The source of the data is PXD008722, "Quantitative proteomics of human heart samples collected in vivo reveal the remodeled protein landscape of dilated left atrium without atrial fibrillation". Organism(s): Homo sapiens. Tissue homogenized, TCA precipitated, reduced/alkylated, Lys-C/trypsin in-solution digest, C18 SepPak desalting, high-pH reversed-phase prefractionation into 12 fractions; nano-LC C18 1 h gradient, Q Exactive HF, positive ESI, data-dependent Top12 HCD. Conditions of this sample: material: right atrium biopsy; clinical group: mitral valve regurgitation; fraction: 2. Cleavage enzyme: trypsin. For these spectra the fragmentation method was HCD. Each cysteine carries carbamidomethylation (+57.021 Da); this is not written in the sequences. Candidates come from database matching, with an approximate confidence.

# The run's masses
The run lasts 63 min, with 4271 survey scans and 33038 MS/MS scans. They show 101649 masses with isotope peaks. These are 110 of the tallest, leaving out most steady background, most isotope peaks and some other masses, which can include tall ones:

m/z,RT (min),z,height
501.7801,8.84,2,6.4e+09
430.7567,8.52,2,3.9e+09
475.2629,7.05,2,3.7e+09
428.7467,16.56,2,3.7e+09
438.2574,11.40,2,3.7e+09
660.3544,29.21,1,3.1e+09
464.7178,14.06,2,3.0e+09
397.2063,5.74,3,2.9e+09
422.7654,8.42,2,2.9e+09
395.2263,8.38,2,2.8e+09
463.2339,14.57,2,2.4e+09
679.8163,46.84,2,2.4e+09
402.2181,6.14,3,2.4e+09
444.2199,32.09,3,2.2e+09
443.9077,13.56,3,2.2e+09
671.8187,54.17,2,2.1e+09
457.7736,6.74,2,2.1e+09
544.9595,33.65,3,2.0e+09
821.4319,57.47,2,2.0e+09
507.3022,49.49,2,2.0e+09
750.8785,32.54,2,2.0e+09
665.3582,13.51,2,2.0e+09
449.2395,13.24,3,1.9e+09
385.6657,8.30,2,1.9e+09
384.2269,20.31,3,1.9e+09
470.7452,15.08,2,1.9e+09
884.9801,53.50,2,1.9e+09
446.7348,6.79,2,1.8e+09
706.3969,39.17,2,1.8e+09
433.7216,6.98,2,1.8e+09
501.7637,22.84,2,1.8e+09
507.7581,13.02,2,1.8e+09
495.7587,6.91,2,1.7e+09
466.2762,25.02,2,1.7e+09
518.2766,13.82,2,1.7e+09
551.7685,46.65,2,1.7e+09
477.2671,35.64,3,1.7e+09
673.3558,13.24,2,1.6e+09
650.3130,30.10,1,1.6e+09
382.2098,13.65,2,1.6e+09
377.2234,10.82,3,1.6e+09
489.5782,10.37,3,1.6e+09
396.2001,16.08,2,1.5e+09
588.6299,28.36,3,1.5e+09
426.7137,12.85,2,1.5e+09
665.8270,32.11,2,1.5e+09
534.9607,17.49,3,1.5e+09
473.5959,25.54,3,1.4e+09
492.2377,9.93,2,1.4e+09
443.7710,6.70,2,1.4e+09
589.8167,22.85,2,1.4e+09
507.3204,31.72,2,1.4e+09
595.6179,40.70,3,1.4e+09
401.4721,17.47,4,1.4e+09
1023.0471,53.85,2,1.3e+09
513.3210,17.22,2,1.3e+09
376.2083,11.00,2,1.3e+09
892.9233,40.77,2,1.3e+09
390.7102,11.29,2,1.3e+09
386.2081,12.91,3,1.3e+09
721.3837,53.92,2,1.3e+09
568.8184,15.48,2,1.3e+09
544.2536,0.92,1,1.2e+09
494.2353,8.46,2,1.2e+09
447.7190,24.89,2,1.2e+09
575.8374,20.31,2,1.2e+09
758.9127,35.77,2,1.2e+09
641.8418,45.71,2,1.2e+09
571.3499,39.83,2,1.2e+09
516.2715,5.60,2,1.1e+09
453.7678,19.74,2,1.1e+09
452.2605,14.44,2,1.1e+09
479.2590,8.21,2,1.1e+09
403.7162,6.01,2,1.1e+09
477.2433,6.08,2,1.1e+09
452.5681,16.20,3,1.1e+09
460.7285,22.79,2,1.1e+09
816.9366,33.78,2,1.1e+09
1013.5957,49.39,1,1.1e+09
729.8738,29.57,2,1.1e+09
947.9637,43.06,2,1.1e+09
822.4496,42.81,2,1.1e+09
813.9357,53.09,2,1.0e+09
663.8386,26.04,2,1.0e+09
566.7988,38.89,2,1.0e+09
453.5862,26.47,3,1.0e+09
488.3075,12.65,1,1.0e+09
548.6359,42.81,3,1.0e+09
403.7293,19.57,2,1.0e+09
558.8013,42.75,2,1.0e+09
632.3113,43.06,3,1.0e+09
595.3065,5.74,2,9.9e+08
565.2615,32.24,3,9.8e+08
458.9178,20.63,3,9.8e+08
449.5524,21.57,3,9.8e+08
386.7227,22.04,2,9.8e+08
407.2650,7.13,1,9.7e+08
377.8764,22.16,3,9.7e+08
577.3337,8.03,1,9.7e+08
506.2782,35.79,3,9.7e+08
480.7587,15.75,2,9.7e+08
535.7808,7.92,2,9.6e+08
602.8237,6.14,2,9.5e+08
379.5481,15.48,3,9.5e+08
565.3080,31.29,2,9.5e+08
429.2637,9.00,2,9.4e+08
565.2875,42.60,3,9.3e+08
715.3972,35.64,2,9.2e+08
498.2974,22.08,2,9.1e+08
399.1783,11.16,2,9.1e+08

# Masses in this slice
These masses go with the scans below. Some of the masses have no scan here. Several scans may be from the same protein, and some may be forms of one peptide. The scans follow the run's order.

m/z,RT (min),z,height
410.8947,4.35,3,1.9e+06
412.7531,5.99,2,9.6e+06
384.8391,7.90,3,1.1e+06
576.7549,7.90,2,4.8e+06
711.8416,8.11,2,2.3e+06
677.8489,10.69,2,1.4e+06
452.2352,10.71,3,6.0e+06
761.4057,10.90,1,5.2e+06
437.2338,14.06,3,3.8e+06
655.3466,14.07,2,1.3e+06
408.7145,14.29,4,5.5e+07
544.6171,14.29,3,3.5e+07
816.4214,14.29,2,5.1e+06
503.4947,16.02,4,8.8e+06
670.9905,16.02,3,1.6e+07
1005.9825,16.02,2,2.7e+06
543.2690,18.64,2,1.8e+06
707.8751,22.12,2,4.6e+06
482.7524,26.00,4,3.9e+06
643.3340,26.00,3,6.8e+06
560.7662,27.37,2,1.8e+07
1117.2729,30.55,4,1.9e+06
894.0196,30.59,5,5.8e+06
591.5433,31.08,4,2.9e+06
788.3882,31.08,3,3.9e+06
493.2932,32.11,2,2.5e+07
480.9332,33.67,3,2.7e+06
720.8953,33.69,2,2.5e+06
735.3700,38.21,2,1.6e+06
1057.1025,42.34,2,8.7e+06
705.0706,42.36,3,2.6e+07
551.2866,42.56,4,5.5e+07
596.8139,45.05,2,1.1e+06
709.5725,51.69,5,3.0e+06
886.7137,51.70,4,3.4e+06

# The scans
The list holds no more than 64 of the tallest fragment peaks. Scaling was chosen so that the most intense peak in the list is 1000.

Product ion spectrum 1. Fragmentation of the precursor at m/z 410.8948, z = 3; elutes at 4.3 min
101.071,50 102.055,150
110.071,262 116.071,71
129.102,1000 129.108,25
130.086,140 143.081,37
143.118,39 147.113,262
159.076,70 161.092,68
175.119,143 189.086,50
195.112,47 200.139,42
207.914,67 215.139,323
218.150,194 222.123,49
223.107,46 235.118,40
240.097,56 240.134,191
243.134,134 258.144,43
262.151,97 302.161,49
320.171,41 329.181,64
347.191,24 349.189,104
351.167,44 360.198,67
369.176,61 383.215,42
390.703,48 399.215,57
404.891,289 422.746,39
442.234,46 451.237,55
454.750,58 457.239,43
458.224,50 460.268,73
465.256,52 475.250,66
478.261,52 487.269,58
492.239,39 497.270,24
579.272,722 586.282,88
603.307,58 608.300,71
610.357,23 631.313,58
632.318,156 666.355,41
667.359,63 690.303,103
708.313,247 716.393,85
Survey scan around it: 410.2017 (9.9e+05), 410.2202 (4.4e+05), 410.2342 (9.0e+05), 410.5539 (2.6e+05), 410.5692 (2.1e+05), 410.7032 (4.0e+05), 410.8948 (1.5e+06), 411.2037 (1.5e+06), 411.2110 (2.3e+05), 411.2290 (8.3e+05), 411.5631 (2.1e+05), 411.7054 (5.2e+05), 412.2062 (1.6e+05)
Fragment assignments:
147.113: y(1) +K
218.150: y(2) +A
347.191: y(3) +E
475.250: y(4) +Q
603.307: y(5) +Q
302.161: y(5)(2+)
716.393: y(6) +L
422.746: y(7)(2+) +K
487.269: y(8)(2+) +E
258.144: b(2) +EK
129.102: y(1)-H2O
130.086: y(1)-NH3
200.139: y(2)-H2O
329.181: y(3)-H2O
457.239: y(4)-H2O
458.224: y(4)-NH3
586.282: y(5)-NH3
478.261: y(8)-H2O(2+)
240.134: b(2)-H2O
369.176: b(3)-H2O
497.270: b(4)-H2O
610.357: b(5)-H2O
102.055: a(1)
404.891: prec-H2O(3+)
101.071: imm Q
ID: EKEKLQQEAK
Confidence: 99%
Protein: Plectin (PLEC, Q15149)

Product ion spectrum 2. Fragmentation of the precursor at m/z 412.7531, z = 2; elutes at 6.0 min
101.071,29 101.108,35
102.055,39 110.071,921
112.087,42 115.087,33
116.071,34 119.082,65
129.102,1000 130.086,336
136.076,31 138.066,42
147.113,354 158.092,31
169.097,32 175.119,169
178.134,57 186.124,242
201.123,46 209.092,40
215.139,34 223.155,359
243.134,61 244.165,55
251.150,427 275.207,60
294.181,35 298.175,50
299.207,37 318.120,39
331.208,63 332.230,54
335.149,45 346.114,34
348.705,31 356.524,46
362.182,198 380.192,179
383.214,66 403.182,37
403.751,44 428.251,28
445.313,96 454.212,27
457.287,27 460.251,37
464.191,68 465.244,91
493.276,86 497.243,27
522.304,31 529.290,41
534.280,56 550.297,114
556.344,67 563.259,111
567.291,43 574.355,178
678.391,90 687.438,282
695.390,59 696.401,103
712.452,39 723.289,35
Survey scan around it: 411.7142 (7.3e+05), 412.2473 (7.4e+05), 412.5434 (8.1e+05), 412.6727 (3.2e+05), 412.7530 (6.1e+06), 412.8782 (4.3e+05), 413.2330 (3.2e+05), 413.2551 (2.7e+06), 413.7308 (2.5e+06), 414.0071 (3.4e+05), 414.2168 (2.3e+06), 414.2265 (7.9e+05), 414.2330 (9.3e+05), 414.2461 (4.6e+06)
Fragment assignments:
147.113: y(1) +K
275.207: y(2) +K
332.230: y(3) +G
445.313: y(4) +L
574.355: y(5) +E
687.438: y(6) +L
251.150: b(2) +HL
380.192: b(3) +E
493.276: b(4) +L
550.297: b(5) +G
678.391: b(6) +K
129.102: y(1)-H2O
130.086: y(1)-NH3
556.344: y(5)-H2O
362.182: b(3)-H2O
223.155: a(2)
522.304: a(5)
403.751: prec-H2O(2+)
186.124: int GK
215.139: int LE-CO
243.134: int LE
299.207: int LGK
428.251: int ELGK
101.108: imm K
102.055: imm E
110.071: imm H
ID: HLELGKK
Confidence: 99%
Protein: DnaJ homolog subfamily C member 3 (DNAJC3, Q13217)

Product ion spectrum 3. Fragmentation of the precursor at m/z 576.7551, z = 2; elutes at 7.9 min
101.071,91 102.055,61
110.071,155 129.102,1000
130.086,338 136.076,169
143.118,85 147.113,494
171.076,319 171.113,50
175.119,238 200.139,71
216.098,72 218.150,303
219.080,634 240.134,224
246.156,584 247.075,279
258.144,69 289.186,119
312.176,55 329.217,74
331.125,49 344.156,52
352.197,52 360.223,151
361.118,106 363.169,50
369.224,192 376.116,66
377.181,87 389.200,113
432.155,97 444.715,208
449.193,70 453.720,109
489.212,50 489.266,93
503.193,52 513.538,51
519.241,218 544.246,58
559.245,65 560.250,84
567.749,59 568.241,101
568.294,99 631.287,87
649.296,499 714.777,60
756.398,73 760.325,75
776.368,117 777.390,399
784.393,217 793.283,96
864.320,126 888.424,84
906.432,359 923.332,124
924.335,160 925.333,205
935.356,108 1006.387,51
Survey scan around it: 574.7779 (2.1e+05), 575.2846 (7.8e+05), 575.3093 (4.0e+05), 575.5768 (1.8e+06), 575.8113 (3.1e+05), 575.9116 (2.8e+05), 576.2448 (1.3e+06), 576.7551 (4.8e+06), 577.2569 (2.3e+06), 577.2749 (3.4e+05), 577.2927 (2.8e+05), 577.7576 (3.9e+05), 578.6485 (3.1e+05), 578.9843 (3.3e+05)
Fragment assignments:
147.113: y(1) +K
218.150: y(2) +A
289.186: y(3) +A
360.223: y(4) +A
489.266: y(5) +E
649.296: y(6) +C
777.390: y(7) +K
389.200: y(7)(2+)
906.432: y(8) +E
453.720: y(8)(2+)
519.241: y(9)(2+) +M
247.075: b(2) +DM
376.116: b(3) +E
793.283: b(6) +KCE
864.320: b(7) +A
935.356: b(8) +A
1006.387: b(9) +A
129.102: y(1)-H2O
130.086: y(1)-NH3
200.139: y(2)-H2O
631.287: y(6)-H2O
888.424: y(8)-H2O
444.715: y(8)-H2O(2+)
219.080: a(2)
567.749: prec-H2O(2+)
568.241: prec-NH3(2+)
240.134: int EK-H2O
258.144: int EK
361.118: int CEA
432.155: int CEAA
489.212: int KCEA
102.055: imm E
ID: DMEKCEAAAK
Confidence: 99%
Protein: Retinol dehydrogenase 13 (RDH13, Q8NBN7)

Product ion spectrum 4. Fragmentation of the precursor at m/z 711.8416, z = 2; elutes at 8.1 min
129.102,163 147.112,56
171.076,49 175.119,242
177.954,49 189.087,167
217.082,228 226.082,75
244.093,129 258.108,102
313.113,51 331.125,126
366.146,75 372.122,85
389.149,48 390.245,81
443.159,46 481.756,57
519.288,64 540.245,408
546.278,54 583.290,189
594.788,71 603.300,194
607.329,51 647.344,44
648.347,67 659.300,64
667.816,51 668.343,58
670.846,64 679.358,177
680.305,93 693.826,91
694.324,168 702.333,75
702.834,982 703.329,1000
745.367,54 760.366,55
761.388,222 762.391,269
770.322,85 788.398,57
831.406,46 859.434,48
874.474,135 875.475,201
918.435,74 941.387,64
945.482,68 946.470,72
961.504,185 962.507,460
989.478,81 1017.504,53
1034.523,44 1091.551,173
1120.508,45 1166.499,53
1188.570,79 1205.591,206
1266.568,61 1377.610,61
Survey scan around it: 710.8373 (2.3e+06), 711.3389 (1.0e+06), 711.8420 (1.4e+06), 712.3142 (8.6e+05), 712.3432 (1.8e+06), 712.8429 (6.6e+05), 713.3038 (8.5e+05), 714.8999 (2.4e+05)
Fragment assignments:
175.119: y(1) +R
390.245: y(3) +SK
519.288: y(4) +E
647.344: y(5) +Q
761.388: y(6) +N
874.474: y(7) +L
961.504: y(8) +S
217.082: b(2) +SE
331.125: b(3) +N
313.113: b(3)-H2O
189.087: a(2)
648.347: y(5) isotope
762.391: y(6) isotope
875.475: y(7) isotope
962.507: y(8) isotope
ID: SENESLNQESKR selected as M+2
Confidence: 99%
Protein: Actin-histidine N-methyltransferase (SETD3, Q86TU7)

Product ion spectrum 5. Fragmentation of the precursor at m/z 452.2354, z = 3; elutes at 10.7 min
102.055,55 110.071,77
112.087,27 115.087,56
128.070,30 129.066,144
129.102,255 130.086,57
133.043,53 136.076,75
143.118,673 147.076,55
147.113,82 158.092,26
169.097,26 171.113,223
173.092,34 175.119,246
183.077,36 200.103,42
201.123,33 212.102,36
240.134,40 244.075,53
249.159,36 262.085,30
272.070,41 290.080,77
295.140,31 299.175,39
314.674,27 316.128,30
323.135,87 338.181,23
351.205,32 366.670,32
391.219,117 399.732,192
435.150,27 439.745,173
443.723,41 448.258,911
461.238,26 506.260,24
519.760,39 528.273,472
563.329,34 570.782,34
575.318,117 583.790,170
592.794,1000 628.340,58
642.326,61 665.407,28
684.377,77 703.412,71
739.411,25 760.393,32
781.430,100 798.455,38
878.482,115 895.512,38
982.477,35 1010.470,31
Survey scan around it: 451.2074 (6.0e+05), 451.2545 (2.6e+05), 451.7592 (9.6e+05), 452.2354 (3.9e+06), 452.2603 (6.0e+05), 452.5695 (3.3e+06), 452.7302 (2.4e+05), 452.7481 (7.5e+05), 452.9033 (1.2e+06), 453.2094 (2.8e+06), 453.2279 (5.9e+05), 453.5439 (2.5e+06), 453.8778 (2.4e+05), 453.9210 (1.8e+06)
Fragment assignments:
175.119: y(1) +R
351.205: y(6)(2+)
798.455: y(7) +P
399.732: y(7)(2+)
895.512: y(8) +P
528.273: y(9)(2+) +C
592.794: y(10)(2+) +E
642.326: y(11)(2+) +V
171.113: b(2) +AV
158.092: y(1)-NH3
684.377: y(6)-NH3
781.430: y(7)-NH3
391.219: y(7)-NH3(2+)
878.482: y(8)-NH3
439.745: y(8)-NH3(2+)
519.760: y(9)-NH3(2+)
583.790: y(10)-H2O(2+)
143.118: a(2)
173.092: int TA
262.085: int EC-CO
272.070: int EC-H2O
290.080: int EC
102.055: imm E
112.087: imm R-NH3
133.043: imm C(cam)
ID: AVECPPPRTTAR
Confidence: 85%
Alternative assignments: AVECPPPTRTAR [15%]
Two adjacent residues could be the other way round.
Protein: Lysine--tRNA ligase (KARS1, Q15046)

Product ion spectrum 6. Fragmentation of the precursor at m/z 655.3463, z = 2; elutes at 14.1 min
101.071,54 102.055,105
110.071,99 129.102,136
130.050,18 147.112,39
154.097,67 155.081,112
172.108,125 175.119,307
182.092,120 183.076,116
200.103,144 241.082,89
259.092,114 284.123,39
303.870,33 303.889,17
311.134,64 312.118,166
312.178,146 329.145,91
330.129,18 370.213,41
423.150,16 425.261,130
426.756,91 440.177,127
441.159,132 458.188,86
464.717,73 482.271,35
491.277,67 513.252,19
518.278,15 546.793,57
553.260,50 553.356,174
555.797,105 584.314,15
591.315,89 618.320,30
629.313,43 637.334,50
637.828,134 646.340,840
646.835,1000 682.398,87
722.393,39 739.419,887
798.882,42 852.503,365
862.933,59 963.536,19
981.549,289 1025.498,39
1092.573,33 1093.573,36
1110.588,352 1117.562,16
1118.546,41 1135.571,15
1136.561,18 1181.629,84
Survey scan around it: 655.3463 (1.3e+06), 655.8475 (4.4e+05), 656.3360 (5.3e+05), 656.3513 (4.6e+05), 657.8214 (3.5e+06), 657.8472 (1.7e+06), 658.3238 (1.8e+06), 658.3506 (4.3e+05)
Fragment assignments:
175.119: y(1) +R
312.178: y(2) +H
425.261: y(3) +L
553.356: y(4) +K
682.398: y(5) +E
739.419: y(6) +G
370.213: y(6)(2+)
852.503: y(7) +I
426.756: y(7)(2+)
981.549: y(8) +E
491.277: y(8)(2+)
1110.588: y(9) +E
555.797: y(9)(2+)
1181.629: y(10) +A
591.315: y(10)(2+)
200.103: b(2) +QA
329.145: b(3) +E
458.188: b(4) +E
1135.571: b(10)
722.393: y(6)-NH3
963.536: y(8)-H2O
482.271: y(8)-H2O(2+)
1092.573: y(9)-H2O
546.793: y(9)-H2O(2+)
182.092: b(2)-H2O
183.076: b(2)-NH3
311.134: b(3)-H2O
312.118: b(3)-NH3
440.177: b(4)-H2O
441.159: b(4)-NH3
553.260: b(5)-H2O
1117.562: b(10)-H2O
1118.546: b(10)-NH3
101.071: a(1)
172.108: a(2)
646.340: prec-H2O(2+)
646.835: prec-NH3(2+)
241.082: int EE-H2O
259.092: int EE
330.129: int AEE
102.055: imm E
110.071: imm H
1093.573: y(9)-H2O isotope
ID: QAEEIGEKLHR
Confidence: 99%
Protein: Plectin (PLEC, Q15149)

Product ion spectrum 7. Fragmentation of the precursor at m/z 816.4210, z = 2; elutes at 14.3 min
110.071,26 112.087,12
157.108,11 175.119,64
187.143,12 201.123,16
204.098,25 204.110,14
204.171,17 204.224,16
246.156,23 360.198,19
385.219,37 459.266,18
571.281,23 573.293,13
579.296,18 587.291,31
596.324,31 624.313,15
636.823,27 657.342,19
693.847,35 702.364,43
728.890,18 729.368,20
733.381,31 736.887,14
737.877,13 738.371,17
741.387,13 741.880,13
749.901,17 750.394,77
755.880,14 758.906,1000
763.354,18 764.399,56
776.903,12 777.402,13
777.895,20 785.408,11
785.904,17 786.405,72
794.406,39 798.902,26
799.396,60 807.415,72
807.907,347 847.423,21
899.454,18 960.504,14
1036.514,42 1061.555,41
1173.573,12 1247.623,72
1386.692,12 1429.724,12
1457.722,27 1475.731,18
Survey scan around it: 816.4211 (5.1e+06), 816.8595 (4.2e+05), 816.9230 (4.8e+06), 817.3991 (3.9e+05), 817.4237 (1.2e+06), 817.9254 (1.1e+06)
Fragment assignments:
175.119: y(1) +R
246.156: y(2) +A
360.198: y(3) +N
459.266: y(4) +V
596.324: y(5) +H
733.381: y(6) +H
847.423: y(7) +N
960.504: y(8) +L
1061.555: y(9) +T
1247.623: y(11) +GE
624.313: y(11)(2+)
702.364: y(12)(2+) +R
758.906: y(13)(2+) +I
385.219: b(3) +DIR
571.281: b(5) +GE
785.408: b(7) +TL
899.454: b(8) +N
1036.514: b(9) +H
1173.573: b(10) +H
587.291: b(10)(2+)
636.823: b(11)(2+) +V
1386.692: b(12) +N
693.847: b(12)(2+)
1457.722: b(13) +A
729.368: b(13)(2+)
157.108: y(1)-H2O
579.296: y(5)-NH3
749.901: y(13)-H2O(2+)
750.394: y(13)-NH3(2+)
201.123: a(2)
1429.724: a(13)
807.415: prec-H2O(2+)
807.907: prec-NH3(2+)
110.071: imm H
112.087: imm R-NH3
ID: DIRGETLNHHVNAR
Confidence: 99%
Protein: Retinol dehydrogenase 13 (RDH13, Q8NBN7)

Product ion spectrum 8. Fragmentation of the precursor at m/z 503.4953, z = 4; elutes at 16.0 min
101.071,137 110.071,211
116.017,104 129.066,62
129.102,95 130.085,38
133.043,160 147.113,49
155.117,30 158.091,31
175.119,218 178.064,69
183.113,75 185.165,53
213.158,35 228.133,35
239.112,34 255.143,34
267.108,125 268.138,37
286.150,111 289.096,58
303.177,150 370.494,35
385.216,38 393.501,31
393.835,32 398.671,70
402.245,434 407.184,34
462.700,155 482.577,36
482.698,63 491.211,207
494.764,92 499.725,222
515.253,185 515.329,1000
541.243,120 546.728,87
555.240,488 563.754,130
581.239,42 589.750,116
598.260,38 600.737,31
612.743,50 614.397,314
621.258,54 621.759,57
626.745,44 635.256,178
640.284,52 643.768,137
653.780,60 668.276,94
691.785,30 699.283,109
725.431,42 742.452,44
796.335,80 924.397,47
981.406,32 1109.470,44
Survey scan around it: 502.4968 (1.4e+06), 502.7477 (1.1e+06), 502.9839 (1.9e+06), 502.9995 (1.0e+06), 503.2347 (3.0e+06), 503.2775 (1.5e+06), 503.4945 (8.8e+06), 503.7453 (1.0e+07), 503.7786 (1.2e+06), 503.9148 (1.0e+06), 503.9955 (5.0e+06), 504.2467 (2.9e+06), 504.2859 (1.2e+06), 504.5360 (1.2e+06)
Fragment assignments:
175.119: y(1) +R
303.177: y(2) +Q
402.245: y(3) +V
515.329: y(4) +L
614.397: y(5) +V
742.452: y(6) +Q
267.108: b(2) +HE
668.276: b(5) +TYH
796.335: b(6) +Q
398.671: b(6)(2+)
924.397: b(7) +Q
462.700: b(7)(2+)
981.406: b(8) +G
491.211: b(8)(2+)
1109.470: b(9) +Q
555.240: b(9)(2+)
370.494: b(9)(3+)
635.256: b(10)(2+) +C
699.283: b(11)(2+) +Q
158.091: y(1)-NH3
286.150: y(2)-NH3
385.216: y(3)-NH3
725.431: y(6)-NH3
482.698: b(8)-NH3(2+)
546.728: b(9)-NH3(2+)
626.745: b(10)-NH3(2+)
239.112: a(2)
640.284: a(5)
185.165: int VL-CO
213.158: int VL
228.133: int QV
289.096: int QC
101.071: imm Q
110.071: imm H
133.043: imm C(cam)
ID: HETYHQQGQCQVLVQR
Confidence: 99%
Protein: Telethonin (TCAP, O15273)

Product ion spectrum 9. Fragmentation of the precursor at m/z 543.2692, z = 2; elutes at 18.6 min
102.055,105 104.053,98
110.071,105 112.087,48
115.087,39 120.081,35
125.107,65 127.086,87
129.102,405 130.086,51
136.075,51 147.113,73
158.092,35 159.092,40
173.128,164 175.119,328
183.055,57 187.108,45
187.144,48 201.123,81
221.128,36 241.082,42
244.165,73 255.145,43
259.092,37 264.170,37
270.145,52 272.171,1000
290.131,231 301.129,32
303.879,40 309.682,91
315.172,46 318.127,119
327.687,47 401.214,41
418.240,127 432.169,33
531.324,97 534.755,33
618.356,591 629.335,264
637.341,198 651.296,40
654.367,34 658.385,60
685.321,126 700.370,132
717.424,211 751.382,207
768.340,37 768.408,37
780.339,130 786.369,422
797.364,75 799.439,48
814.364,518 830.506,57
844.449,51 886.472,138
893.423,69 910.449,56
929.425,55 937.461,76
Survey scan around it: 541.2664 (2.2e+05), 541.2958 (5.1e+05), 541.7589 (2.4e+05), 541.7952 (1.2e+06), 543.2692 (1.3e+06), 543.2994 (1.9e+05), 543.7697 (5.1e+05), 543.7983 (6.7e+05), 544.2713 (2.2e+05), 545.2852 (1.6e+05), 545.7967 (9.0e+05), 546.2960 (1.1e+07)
Fragment assignments:
175.119: y(1) +R
272.171: y(2) +P
401.214: y(3) +E
654.367: y(5) +PR
327.687: y(5)(2+)
768.408: y(6) +N
318.127: b(2) +MW
432.169: b(3) +N
685.321: b(5) +PR
814.364: b(6) +E
158.092: y(1)-NH3
255.145: y(2)-NH3
637.341: y(5)-NH3
751.382: y(6)-NH3
937.461: y(7)-NH3
290.131: a(2)
786.369: a(6)
534.755: prec-NH3(2+)
301.129: int WN
102.055: imm E
104.053: imm M
112.087: imm R-NH3
159.092: imm W
ID: MWNPREPR
Confidence: 98%
Protein: Transmembrane protein 143 (TMEM143, Q96AN5)

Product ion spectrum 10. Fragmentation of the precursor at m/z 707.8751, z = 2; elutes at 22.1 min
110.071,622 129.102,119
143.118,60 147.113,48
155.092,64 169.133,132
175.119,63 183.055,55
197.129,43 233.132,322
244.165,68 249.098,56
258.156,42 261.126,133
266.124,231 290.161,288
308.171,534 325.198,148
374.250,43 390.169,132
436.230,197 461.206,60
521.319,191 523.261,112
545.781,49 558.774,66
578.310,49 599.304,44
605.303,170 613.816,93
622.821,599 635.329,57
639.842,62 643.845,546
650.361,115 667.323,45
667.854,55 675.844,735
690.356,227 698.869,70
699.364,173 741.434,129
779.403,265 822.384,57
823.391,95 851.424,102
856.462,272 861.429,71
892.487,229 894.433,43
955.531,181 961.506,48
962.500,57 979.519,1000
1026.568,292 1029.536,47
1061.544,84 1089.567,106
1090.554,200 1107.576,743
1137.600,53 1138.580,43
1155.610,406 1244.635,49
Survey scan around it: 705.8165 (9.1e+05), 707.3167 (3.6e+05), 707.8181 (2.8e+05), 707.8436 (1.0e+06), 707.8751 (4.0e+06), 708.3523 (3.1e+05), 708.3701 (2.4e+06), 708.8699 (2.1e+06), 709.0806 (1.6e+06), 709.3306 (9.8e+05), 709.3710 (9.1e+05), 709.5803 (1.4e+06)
Fragment assignments:
147.113: y(1) +K
374.250: y(3) +RA
521.319: y(4) +F
650.361: y(5) +E
779.403: y(6) +E
892.487: y(7) +I
979.519: y(8) +S
1107.576: y(9) +Q
1244.635: y(10) +H
622.821: y(10)(2+)
308.171: b(3) +GLH
436.230: b(4) +Q
523.261: b(5) +S
894.433: b(8) +IEE
599.304: b(10)(2+) +FR
129.102: y(1)-H2O
961.506: y(8)-H2O
962.500: y(8)-NH3
1089.567: y(9)-H2O
1090.554: y(9)-NH3
545.781: y(9)-NH3(2+)
613.816: y(10)-H2O(2+)
290.161: b(3)-H2O
143.118: a(2)
698.869: prec-H2O(2+)
699.364: prec-NH3(2+)
266.124: int HQ
110.071: imm H
ID: GLHQSIEEFRAK
Confidence: 99%
Protein: Plectin (PLEC, Q15149)

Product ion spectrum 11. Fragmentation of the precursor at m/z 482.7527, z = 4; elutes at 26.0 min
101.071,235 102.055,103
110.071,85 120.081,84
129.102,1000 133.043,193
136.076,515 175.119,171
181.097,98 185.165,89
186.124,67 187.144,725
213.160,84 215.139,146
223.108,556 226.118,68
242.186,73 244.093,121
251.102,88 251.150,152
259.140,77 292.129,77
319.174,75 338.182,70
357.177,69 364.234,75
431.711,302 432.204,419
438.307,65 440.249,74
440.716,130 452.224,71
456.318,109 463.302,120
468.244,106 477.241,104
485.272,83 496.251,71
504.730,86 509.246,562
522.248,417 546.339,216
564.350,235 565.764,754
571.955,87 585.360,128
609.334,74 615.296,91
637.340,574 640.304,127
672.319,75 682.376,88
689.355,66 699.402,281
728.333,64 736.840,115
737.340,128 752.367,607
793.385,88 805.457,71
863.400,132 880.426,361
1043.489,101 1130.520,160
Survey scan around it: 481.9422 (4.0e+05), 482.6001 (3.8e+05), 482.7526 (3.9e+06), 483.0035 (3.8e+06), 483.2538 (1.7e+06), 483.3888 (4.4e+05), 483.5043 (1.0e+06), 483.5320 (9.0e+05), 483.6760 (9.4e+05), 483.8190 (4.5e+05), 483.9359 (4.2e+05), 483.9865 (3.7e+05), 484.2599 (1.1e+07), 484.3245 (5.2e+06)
Fragment assignments:
175.119: y(1) +R
338.182: y(2) +Y
452.224: y(3) +N
509.246: y(4) +G
637.340: y(5) +K
319.174: y(5)(2+)
752.367: y(6) +D
880.426: y(7) +Q
440.716: y(7)(2+)
1043.489: y(8) +Y
522.248: y(8)(2+)
1130.520: y(9) +S
565.764: y(9)(2+)
615.296: y(10)(2+) +V
672.319: y(11)(2+) +N
736.840: y(12)(2+) +E
793.385: y(13)(2+) +I
571.955: y(14)(3+) +K
215.139: b(2) +TL
456.318: b(4) +KI
585.360: b(5) +E
699.402: b(6) +N
863.400: y(7)-NH3
431.711: y(7)-H2O(2+)
432.204: y(7)-NH3(2+)
728.333: y(12)-NH3(2+)
438.307: b(4)-H2O
682.376: b(6)-NH3
187.144: a(2)
186.124: int KG
223.108: int SY-CO
242.186: int LK
244.093: int EN
251.102: int SY
292.129: int YQ
357.177: int IEN
485.272: int KIEN
101.071: imm Q
102.055: imm E
136.076: imm Y
737.340: y(12)(2+) isotope
ID: TLKIENVSYQDKGNYR
Confidence: 99%
Protein: Neural cell adhesion molecule L1-like protein (CHL1, O00533)

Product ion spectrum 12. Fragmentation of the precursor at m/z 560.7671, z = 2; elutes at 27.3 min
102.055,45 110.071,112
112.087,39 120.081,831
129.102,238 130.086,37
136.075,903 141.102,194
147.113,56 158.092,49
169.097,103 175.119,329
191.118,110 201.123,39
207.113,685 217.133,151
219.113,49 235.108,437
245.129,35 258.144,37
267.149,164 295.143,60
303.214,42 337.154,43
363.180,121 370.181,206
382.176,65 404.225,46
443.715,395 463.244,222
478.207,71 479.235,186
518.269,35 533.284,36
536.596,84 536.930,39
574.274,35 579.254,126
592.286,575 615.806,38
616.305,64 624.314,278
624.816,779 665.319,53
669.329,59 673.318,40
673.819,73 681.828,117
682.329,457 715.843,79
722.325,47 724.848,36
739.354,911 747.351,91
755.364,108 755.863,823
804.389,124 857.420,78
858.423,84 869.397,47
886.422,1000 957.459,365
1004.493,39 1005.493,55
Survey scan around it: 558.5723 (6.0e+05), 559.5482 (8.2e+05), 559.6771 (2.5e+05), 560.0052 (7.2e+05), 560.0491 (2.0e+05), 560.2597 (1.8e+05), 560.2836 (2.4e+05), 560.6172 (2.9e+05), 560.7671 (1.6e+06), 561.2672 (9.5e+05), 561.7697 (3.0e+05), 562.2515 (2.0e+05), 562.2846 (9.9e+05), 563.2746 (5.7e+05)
Fragment assignments:
175.119: y(1) +R
303.214: y(2) +K
463.244: y(3) +C
592.286: y(4) +E
739.354: y(5) +F
370.181: y(5)(2+)
886.422: y(6) +F
443.715: y(6)(2+)
957.459: y(7) +A
479.235: y(7)(2+)
235.108: b(2) +YA
382.176: b(3) +F
158.092: y(1)-NH3
574.274: y(4)-H2O
722.325: y(5)-NH3
869.397: y(6)-NH3
207.113: a(2)
191.118: int AF-CO
219.113: int AF
267.149: int FF-CO
295.143: int FF
102.055: imm E
112.087: imm R-NH3
120.081: imm F
136.075: imm Y
ID: YAFFECKR
Confidence: 99%
Protein: Cytochrome c oxidase assembly factor 5 (COA5, Q86WW8)

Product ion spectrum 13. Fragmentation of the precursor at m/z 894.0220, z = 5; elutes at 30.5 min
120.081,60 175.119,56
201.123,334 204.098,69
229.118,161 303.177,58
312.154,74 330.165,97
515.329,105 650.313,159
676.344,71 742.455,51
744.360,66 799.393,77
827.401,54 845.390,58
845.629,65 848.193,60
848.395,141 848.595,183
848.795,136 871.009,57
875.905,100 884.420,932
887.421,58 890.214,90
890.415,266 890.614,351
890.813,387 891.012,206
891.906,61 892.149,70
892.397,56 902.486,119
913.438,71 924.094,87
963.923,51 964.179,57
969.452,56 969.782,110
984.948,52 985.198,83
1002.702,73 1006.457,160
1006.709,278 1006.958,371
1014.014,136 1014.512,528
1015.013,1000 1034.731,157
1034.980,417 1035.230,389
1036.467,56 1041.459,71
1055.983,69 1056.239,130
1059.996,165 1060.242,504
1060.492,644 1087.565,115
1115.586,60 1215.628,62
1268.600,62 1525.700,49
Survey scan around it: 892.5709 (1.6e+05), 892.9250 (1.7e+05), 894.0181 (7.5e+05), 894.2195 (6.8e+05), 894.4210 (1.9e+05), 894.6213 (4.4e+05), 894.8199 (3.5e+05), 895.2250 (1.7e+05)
Fragment assignments:
175.119: y(1) +R
303.177: y(2) +Q
515.329: y(4) +LV
742.455: y(6) +QV
902.486: y(7) +C
1087.565: y(9) +GQ
1215.628: y(10) +Q
799.393: y(19)(3+)
969.452: y(23)(3+)
848.193: y(35)(5+)
229.118: b(2) +DL
330.165: b(3) +T
1041.459: b(26)(3+)
312.154: b(3)-H2O
201.123: a(2)
890.214: prec-H2O(5+)
890.415: prec-NH3(5+)
848.395: y(35)(5+) isotope
848.595: y(35)(5+) 2nd isotope
848.795: y(35)(5+) 3rd isotope
890.614: prec-NH3(5+) isotope
890.813: prec-NH3(5+) 2nd isotope
891.012: prec-NH3(5+) 3rd isotope
969.782: y(23)(3+) isotope
ID: DLTLSTRPEEGCSLHEEDTQRHETYHQQGQCQVLVQR selected as M+1
Confidence: 90%
Protein: Telethonin (TCAP, O15273)

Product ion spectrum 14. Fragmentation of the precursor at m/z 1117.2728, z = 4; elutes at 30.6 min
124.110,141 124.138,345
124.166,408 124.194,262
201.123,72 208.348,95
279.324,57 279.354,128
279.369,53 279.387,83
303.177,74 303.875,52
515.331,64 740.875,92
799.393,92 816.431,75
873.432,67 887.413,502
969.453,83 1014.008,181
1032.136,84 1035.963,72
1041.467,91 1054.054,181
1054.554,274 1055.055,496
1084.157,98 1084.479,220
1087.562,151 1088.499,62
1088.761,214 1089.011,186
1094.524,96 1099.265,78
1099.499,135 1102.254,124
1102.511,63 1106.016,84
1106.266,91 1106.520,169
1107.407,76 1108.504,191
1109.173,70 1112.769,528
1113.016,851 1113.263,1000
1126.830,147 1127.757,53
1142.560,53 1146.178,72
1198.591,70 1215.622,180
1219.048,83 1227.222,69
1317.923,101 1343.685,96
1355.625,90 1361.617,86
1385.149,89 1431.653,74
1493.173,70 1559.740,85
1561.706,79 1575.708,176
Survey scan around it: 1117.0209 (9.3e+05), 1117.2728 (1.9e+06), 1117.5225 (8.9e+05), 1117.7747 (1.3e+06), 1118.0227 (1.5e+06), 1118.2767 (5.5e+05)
Fragment assignments:
303.177: y(2) +QR
515.331: y(4) +LV
1087.562: y(9)
1215.622: y(10) +Q
1343.685: y(11) +Q
740.875: y(12)(2+) +H
1198.591: y(19)(2+)
799.393: y(19)(3+)
1385.149: y(22)(2+) +EED
969.453: y(23)(3+) +H
1108.504: y(27)(3+)
1142.560: b(10)
1559.740: b(14)
1493.173: b(25)(2+)
1561.706: b(26)(2+) +H
1041.467: b(26)(3+)
1084.157: b(27)(3+) +Q
1126.830: b(28)(3+) +Q
1219.048: b(21)-H2O(2+)
201.123: a(2)
1112.769: prec-NH3(4+)
1113.016: prec-NH3(4+) isotope
1113.263: prec-NH3(4+) 2nd isotope
ID: DLTLSTRPEEGCSLHEEDTQRHETYHQQGQCQVLVQR selected as M+1
Confidence: 90%
Protein: Telethonin (TCAP, O15273)

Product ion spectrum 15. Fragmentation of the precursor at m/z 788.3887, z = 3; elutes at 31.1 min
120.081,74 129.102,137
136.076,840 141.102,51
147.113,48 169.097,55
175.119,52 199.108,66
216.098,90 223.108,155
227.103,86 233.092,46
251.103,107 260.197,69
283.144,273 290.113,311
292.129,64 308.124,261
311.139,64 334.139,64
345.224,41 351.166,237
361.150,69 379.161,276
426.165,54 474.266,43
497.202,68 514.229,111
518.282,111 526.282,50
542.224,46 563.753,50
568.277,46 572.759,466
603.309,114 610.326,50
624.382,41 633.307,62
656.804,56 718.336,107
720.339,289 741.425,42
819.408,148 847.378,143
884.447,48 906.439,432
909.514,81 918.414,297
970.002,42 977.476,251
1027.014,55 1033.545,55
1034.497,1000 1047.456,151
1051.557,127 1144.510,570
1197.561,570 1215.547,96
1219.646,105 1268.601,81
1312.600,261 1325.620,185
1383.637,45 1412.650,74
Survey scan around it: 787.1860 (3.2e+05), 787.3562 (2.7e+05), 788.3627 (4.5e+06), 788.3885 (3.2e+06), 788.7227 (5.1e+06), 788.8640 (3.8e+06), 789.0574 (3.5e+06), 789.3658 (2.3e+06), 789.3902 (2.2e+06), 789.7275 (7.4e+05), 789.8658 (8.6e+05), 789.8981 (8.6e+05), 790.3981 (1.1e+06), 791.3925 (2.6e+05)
Fragment assignments:
175.119: y(1) +R
345.224: y(3) +VA
474.266: y(4) +E
603.309: y(5) +E
718.336: y(6) +D
847.378: y(7) +E
918.414: y(8) +A
1047.456: y(9) +E
1144.510: y(10) +P
572.759: y(10)(2+)
1215.547: y(11) +A
1312.600: y(12) +P
656.804: y(12)(2+)
1383.637: y(13) +A
884.447: y(16)(2+) +KQK
1027.014: y(19)(2+) +DGL
311.139: b(2) +YF
426.165: b(3) +D
1051.557: b(9)
526.282: b(9)(2+)
1219.646: b(11) +PA
610.326: b(11)(2+)
563.753: y(10)-H2O(2+)
1033.545: b(9)-H2O
283.144: a(2)
141.102: int AP-CO
169.097: int AP
199.108: int PE-CO
227.103: int PE
120.081: imm F
136.076: imm Y
ID: YFDGLKQKAPAPEAEDEEVAR
Confidence: 99%
Protein: Retinol dehydrogenase 13 (RDH13, Q8NBN7)
Probable second peptide in the scan: YSGAYGASVSDEELK (2+, m/z 788.36): y(1) 147.113, b(2) 251.103, y(2) 260.197, b(3) 308.124, b(4) 379.161, y(4) 518.282, b(5) 542.224, y(5) 633.307, y(6) 720.339, y(7) 819.408, y(8) 906.439, y(9) 977.476, y(10) 1034.497, y(11) 1197.561, y(12) 1268.601, y(13) 1325.620, y(14) 1412.650

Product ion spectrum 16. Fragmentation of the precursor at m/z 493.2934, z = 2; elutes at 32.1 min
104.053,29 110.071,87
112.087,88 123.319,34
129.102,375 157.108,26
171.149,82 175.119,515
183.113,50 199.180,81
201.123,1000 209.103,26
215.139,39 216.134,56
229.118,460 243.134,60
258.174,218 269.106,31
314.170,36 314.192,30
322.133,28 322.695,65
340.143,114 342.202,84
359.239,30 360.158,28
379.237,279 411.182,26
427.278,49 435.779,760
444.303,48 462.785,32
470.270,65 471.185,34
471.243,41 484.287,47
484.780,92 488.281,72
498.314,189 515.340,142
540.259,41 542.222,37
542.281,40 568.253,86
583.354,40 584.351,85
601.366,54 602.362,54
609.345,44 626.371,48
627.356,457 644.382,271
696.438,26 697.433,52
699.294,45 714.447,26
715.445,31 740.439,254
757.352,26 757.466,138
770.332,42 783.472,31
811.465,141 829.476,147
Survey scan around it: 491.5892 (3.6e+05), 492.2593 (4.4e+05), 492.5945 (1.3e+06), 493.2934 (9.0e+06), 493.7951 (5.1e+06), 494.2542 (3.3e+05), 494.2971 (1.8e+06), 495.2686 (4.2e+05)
Fragment assignments:
175.119: y(1) +R
444.303: y(3) +IR
515.340: y(4) +A
258.174: y(4)(2+)
644.382: y(5) +E
322.695: y(5)(2+)
757.466: y(6) +I
379.237: y(6)(2+)
435.779: y(7)(2+) +L
229.118: b(2) +DL
342.202: b(3) +I
471.243: b(4) +E
542.281: b(5) +A
811.465: b(7) +IR
157.108: y(1)-H2O
314.192: y(2)-NH3
427.278: y(3)-NH3
498.314: y(4)-NH3
626.371: y(5)-H2O
627.356: y(5)-NH3
740.439: y(6)-NH3
201.123: a(2)
783.472: a(7)
484.287: prec-H2O(2+)
484.780: prec-NH3(2+)
215.139: int IE-CO
243.134: int IE
314.170: int IEA
470.270: int EAIR
112.087: imm R-NH3
ID: DLIEAIRR
Confidence: 99%
Protein: Migration and invasion enhancer 1 (MIEN1, Q9BRT3)

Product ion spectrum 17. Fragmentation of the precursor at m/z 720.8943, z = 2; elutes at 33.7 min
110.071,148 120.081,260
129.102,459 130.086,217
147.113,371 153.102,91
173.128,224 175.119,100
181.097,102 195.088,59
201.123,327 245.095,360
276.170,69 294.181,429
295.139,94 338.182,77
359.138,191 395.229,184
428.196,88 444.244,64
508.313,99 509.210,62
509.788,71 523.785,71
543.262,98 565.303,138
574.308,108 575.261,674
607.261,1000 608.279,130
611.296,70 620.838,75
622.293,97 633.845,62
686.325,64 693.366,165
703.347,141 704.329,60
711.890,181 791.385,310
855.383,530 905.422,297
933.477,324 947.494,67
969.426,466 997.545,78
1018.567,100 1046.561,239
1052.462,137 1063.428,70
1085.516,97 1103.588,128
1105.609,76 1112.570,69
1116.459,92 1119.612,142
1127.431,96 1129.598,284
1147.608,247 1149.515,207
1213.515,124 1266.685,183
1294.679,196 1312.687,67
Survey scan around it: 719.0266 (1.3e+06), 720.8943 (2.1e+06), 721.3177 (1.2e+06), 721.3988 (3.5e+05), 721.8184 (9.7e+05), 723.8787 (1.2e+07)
Fragment assignments:
147.113: y(1) +K
294.181: y(2) +F
395.229: y(3) +T
508.313: y(4) +L
997.545: y(8)
1112.570: y(9) +D
620.838: y(10)(2+) +K
201.123: b(2) +SL
444.244: b(4) +KD
933.477: b(8)
1046.561: b(9) +L
523.785: b(9)(2+)
1147.608: b(10) +T
574.308: b(10)(2+)
1294.679: b(11) +F
129.102: y(1)-H2O
130.086: y(1)-NH3
276.170: y(2)-H2O
1129.598: b(10)-H2O
565.303: b(10)-H2O(2+)
173.128: a(2)
1018.567: a(9)
1119.612: a(10)
1266.685: a(11)
711.890: prec-H2O(2+)
120.081: imm F
ID: SLKDRGFELTFK
Confidence: 99%
Protein: Dolichyl-diphosphooligosaccharide--protein glycosyltransferase 48 kDa subunit (DDOST, P39656)
Probable second peptide in the scan: DIPM[Oxidation]NPM[Oxidation]CIYR (2+, m/z 721.32): y(1) 175.119, y(2) 338.182, y(4) 611.296, y(6) 855.383, y(7) 969.426, y(8) 1116.459, y(9) 1213.515

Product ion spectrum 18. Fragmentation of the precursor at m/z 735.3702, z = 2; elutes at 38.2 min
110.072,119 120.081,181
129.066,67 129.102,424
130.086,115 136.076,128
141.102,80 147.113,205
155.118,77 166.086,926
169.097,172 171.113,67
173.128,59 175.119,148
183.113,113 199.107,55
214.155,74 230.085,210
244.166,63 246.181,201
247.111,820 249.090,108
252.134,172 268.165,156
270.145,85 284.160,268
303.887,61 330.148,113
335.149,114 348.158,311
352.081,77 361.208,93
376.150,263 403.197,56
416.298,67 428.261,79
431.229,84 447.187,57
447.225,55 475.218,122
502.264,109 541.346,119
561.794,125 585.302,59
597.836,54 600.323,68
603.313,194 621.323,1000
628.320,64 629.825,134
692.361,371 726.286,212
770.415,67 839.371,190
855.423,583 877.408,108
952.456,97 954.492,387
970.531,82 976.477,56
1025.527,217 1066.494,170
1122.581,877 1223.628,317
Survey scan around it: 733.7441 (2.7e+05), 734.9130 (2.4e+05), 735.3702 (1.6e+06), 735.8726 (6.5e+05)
Fragment assignments:
147.113: y(1) +K
246.181: y(2) +V
361.208: y(3) +D
621.323: y(5) +PY
692.361: y(6) +A
855.423: y(7) +Y
954.492: y(8) +V
1025.527: y(9) +A
1122.581: y(10) +P
561.794: y(10)(2+)
1223.628: y(11) +T
247.111: b(2) +VM[Oxidation]
348.158: b(3) +T
129.102: y(1)-H2O
130.086: y(1)-NH3
603.313: y(5)-H2O
183.113: b(2)-CH4SO
284.160: b(3)-CH4SO
330.148: b(3)-H2O
141.102: int PA-CO
169.097: int PA
171.113: int AV
199.107: int TP
249.090: int M[Oxidation]T
252.134: int TPA-H2O
268.165: int PAV
270.145: int TPA
376.150: int PYD
431.229: int PAVY
447.187: int APYD
475.218: int PYDV
502.264: int PAVYA
136.076: imm Y
ID: VM[Oxidation]TPAVYAPYDVK
Confidence: 99%
Protein: Neural cell adhesion molecule L1-like protein (CHL1, O00533)

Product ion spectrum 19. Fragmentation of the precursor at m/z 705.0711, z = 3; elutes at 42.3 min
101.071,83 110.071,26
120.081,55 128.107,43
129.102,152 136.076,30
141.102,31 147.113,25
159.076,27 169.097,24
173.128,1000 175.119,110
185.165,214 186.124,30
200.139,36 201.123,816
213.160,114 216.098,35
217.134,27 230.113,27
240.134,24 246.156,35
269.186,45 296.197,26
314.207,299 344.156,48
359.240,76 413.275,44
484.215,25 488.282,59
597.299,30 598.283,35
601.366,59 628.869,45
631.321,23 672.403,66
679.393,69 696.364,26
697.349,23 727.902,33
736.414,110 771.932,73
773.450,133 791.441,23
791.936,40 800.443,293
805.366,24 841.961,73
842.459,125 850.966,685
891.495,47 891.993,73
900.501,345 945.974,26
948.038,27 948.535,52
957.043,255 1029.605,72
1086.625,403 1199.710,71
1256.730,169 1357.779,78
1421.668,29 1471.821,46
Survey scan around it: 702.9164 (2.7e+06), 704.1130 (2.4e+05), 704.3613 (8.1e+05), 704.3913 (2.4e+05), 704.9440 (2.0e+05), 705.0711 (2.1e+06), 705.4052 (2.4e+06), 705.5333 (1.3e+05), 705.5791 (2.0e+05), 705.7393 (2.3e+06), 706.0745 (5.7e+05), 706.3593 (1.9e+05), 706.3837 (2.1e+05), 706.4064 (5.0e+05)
Fragment assignments:
175.119: y(1) +R
246.156: y(2) +A
359.240: y(3) +L
488.282: y(4) +E
601.366: y(5) +L
672.403: y(6) +A
773.450: y(7) +T
1029.605: y(9) +KQ
1086.625: y(10) +G
1199.710: y(11) +I
1256.730: y(12) +G
628.869: y(12)(2+)
1357.779: y(13) +T
679.393: y(13)(2+)
1471.821: y(14) +N
736.414: y(14)(2+)
771.932: y(15)(2+) +A
800.443: y(16)(2+) +G
850.966: y(17)(2+) +T
900.501: y(18)(2+) +V
957.043: y(19)(2+) +I
201.123: b(2) +TV
314.207: b(3) +I
413.275: b(4) +V
727.902: y(14)-NH3(2+)
791.441: y(16)-H2O(2+)
791.936: y(16)-NH3(2+)
841.961: y(17)-H2O(2+)
842.459: y(17)-NH3(2+)
891.495: y(18)-H2O(2+)
891.993: y(18)-NH3(2+)
948.038: y(19)-H2O(2+)
948.535: y(19)-NH3(2+)
296.197: b(3)-H2O
173.128: a(2)
159.076: int TG
185.165: int VI-CO
186.124: int GK
213.160: int VI
216.098: int NT
230.113: int QT
344.156: int TGAN
101.071: imm Q
ID: TVIVTGANTGIGKQTALELAR
Confidence: 99%
Protein: Retinol dehydrogenase 13 (RDH13, Q8NBN7)

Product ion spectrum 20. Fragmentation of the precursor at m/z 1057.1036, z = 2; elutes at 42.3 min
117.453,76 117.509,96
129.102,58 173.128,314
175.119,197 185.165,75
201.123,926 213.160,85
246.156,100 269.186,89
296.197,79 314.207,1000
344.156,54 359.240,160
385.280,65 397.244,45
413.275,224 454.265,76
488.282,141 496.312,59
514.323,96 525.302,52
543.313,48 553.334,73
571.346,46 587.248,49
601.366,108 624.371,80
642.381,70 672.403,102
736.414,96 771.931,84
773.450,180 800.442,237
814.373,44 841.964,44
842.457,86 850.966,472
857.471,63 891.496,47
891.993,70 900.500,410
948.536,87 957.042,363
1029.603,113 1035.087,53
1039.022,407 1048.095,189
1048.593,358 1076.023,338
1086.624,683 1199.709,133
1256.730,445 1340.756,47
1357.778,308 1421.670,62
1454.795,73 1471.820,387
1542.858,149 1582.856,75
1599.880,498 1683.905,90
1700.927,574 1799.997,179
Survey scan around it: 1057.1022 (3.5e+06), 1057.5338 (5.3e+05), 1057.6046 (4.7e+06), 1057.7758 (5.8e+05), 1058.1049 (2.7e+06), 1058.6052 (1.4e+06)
The same neutral mass as scan 19, in a different charge state and at about the same time. Shared peaks include scan 19's y(13), y(14), y(14)(2+), y(15)(2+), y(16)(2+), y(17)(2+), y(18)(2+) and y(19)(2+).
Fragment assignments:
175.119: y(1) +R
246.156: y(2) +A
359.240: y(3) +L
488.282: y(4) +E
601.366: y(5) +L
672.403: y(6) +A
773.450: y(7) +T
1029.603: y(9) +KQ
1086.624: y(10) +G
1199.709: y(11) +I
1256.730: y(12) +G
1357.778: y(13) +T
1471.820: y(14) +N
736.414: y(14)(2+)
1542.858: y(15) +A
771.931: y(15)(2+)
1599.880: y(16) +G
800.442: y(16)(2+)
1700.927: y(17) +T
850.966: y(17)(2+)
1799.997: y(18) +V
900.500: y(18)(2+)
957.042: y(19)(2+) +I
201.123: b(2) +TV
314.207: b(3) +I
413.275: b(4) +V
514.323: b(5) +T
571.346: b(6) +G
642.381: b(7) +A
857.471: b(9) +NT
1340.756: b(14)
1454.795: y(14)-NH3
1582.856: y(16)-NH3
1683.905: y(17)-NH3
841.964: y(17)-H2O(2+)
842.457: y(17)-NH3(2+)
891.496: y(18)-H2O(2+)
891.993: y(18)-NH3(2+)
948.536: y(19)-NH3(2+)
296.197: b(3)-H2O
496.312: b(5)-H2O
553.334: b(6)-H2O
624.371: b(7)-H2O
173.128: a(2)
385.280: a(4)
1048.095: prec-H2O(2+)
1048.593: prec-NH3(2+)
185.165: int VI-CO
213.160: int VI
344.156: int TGAN
ID: TVIVTGANTGIGKQTALELAR
Confidence: 99%
Protein: Retinol dehydrogenase 13 (RDH13, Q8NBN7)

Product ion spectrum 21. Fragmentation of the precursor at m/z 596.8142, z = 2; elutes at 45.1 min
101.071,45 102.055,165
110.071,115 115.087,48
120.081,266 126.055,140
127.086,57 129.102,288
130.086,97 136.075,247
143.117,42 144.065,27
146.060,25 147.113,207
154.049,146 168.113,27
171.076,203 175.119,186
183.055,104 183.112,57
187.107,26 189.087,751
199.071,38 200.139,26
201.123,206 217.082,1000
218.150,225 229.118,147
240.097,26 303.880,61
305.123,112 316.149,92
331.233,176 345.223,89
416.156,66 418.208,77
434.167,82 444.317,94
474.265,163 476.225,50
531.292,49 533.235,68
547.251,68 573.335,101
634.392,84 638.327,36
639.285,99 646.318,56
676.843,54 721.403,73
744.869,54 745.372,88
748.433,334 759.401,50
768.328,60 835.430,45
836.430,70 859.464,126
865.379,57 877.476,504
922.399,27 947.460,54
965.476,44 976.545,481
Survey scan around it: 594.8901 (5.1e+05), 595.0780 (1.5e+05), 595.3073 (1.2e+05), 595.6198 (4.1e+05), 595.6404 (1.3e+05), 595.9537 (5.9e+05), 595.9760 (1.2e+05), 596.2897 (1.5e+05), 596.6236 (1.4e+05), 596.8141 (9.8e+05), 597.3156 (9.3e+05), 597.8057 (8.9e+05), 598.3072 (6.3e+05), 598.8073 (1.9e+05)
Fragment assignments:
147.113: y(1) +K
218.150: y(2) +A
331.233: y(3) +L
444.317: y(4) +L
634.392: y(5) +W[Trp->Kynurenin]
748.433: y(6) +N
877.476: y(7) +E
976.545: y(8) +V
217.082: b(2) +SE
316.149: b(3) +V
129.102: y(1)-H2O
130.086: y(1)-NH3
200.139: y(2)-H2O
201.123: y(2)-NH3
859.464: y(7)-H2O
199.071: b(2)-H2O
189.087: a(2)
229.118: int EV
305.123: int NW[Trp->Kynurenin]
416.156: int ENW[Trp->Kynurenin]-H2O
418.208: int NW[Trp->Kynurenin]L
434.167: int ENW[Trp->Kynurenin]
531.292: int NW[Trp->Kynurenin]LL
533.235: int VENW[Trp->Kynurenin]
547.251: int ENW[Trp->Kynurenin]L
102.055: imm E
ID: SEVENW[Trp->Kynurenin]LLAK
Confidence: 90%
Protein: Transmembrane protein 143 (TMEM143, Q96AN5)

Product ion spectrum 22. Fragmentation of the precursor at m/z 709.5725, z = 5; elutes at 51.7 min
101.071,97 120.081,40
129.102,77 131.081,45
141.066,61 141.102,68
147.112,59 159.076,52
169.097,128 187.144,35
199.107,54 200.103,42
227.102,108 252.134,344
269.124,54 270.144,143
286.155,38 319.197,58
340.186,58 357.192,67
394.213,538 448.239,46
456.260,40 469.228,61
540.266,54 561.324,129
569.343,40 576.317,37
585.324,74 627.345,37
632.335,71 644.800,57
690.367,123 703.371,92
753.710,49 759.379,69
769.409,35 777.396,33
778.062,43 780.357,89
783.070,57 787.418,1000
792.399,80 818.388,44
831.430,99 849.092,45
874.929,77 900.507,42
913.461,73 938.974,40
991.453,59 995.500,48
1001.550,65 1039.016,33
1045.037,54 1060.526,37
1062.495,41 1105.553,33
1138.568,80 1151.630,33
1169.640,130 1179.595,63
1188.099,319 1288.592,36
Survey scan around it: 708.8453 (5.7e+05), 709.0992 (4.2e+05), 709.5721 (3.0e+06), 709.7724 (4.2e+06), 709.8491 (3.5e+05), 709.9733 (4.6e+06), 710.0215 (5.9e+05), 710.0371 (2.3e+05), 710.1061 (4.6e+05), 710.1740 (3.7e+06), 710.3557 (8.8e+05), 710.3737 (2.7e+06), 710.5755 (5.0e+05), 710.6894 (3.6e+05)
Fragment assignments:
147.112: y(1) +K
319.197: y(3) +AT
448.239: y(4) +E
561.324: y(5) +L
690.367: y(6) +E
787.418: y(7) +P
394.213: y(7)(2+)
900.507: y(8) +L
1001.550: y(9) +T
1169.640: y(11) +PA
585.324: y(11)(2+)
159.076: b(2) +GT
818.388: b(15)(2+)
874.929: b(16)(2+) +L
938.974: b(17)(2+) +K
1039.016: b(19)(2+) +EA
1138.568: b(21)(2+) +QA
759.379: b(21)(3+)
1188.099: b(22)(2+) +V
792.399: b(22)(3+)
129.102: y(1)-H2O
769.409: y(7)-H2O
1151.630: y(11)-H2O
576.317: y(11)-H2O(2+)
141.066: b(2)-H2O
269.124: b(3)-H2O
1179.595: b(22)-NH3(2+)
131.081: a(2)
141.102: int PA-CO
169.097: int PA
199.107: int PE-CO
200.103: int AQ
227.102: int PE
252.134: int PAT-H2O
270.144: int PAT
340.186: int LPE
469.228: int PELE
540.266: int PELEA
101.071: imm Q
ID: GTQGAEEVLRAHEEQLKEAQAVPATLPELEATK
Confidence: 90%
Protein: Plectin (PLEC, Q15149)

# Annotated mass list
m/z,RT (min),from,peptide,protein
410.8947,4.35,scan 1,EKEKLQQEAK,PLEC
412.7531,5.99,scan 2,HLELGKK,DNAJC3
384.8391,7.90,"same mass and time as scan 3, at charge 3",DMEKCEAAAK,RDH13
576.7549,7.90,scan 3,DMEKCEAAAK,RDH13
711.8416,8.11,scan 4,SENESLNQESKR selected as M+2,SETD3
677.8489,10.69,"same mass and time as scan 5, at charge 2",AVECPPPRTTAR,KARS1
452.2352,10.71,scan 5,AVECPPPRTTAR,KARS1
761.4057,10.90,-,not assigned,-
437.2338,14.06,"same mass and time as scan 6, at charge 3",QAEEIGEKLHR,PLEC
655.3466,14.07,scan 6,QAEEIGEKLHR,PLEC
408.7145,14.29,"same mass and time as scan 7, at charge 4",DIRGETLNHHVNAR,RDH13
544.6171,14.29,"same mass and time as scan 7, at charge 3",DIRGETLNHHVNAR,RDH13
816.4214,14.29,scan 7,DIRGETLNHHVNAR,RDH13
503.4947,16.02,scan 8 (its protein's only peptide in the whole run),HETYHQQGQCQVLVQR,TCAP (rests on one peptide)
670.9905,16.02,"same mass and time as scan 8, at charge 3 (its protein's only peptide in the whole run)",HETYHQQGQCQVLVQR,TCAP (rests on one peptide)
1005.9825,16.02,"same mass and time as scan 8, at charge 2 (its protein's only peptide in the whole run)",HETYHQQGQCQVLVQR,TCAP (rests on one peptide)
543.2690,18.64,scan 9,MWNPREPR,TMEM143
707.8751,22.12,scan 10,GLHQSIEEFRAK,PLEC
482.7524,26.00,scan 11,TLKIENVSYQDKGNYR,CHL1
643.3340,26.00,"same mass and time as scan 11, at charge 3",TLKIENVSYQDKGNYR,CHL1
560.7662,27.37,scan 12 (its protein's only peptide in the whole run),YAFFECKR,COA5 (rests on one peptide)
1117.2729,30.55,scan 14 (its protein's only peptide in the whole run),DLTLSTRPEEGCSLHEEDTQRHETYHQQGQCQVLVQR selected as M+1,TCAP (rests on one peptide)
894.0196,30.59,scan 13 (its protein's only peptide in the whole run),DLTLSTRPEEGCSLHEEDTQRHETYHQQGQCQVLVQR selected as M+1,TCAP (rests on one peptide)
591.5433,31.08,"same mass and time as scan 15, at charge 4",YFDGLKQKAPAPEAEDEEVAR,RDH13
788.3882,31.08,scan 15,YFDGLKQKAPAPEAEDEEVAR,RDH13
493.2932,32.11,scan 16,DLIEAIRR,MIEN1
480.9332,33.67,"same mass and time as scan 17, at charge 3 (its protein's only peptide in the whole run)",SLKDRGFELTFK,DDOST (rests on one peptide)
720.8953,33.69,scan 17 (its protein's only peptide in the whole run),SLKDRGFELTFK,DDOST (rests on one peptide)
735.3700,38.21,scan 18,VM[Oxidation]TPAVYAPYDVK,CHL1
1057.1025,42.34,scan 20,TVIVTGANTGIGKQTALELAR,RDH13
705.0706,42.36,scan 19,TVIVTGANTGIGKQTALELAR,RDH13
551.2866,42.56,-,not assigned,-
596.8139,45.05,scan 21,SEVENW[Trp->Kynurenin]LLAK,TMEM143
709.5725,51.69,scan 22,GTQGAEEVLRAHEEQLKEAQAVPATLPELEATK,PLEC
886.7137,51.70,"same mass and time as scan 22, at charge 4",GTQGAEEVLRAHEEQLKEAQAVPATLPELEATK,PLEC

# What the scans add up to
- Scans 1, 6, 10 and 22: 4 peptides of Plectin (PLEC, Q15149). These scans cover residues 697-708, 1234-1266, 2546-2556 and 2595-2604 of its 4684 residues.
- Scans 3, 7, 15, 19 and 20: 4 peptides of Retinol dehydrogenase 13 (RDH13, Q8NBN7). These scans cover residues 40-60, 71-94 and 287-307 of its 331 residues.
- Scans 8, 13 and 14: 2 peptides of Telethonin (TCAP, O15273). These scans cover residues 27-63 of its 167 residues.
- Scans 9 and 21: 2 peptides of Transmembrane protein 143 (TMEM143, Q96AN5). These scans cover residues 57-64 and 396-405 of its 459 residues.
- Scans 11 and 18: 2 peptides of Neural cell adhesion molecule L1-like protein (CHL1, O00533). These scans cover residues 294-309 and 772-784 of its 1208 residues.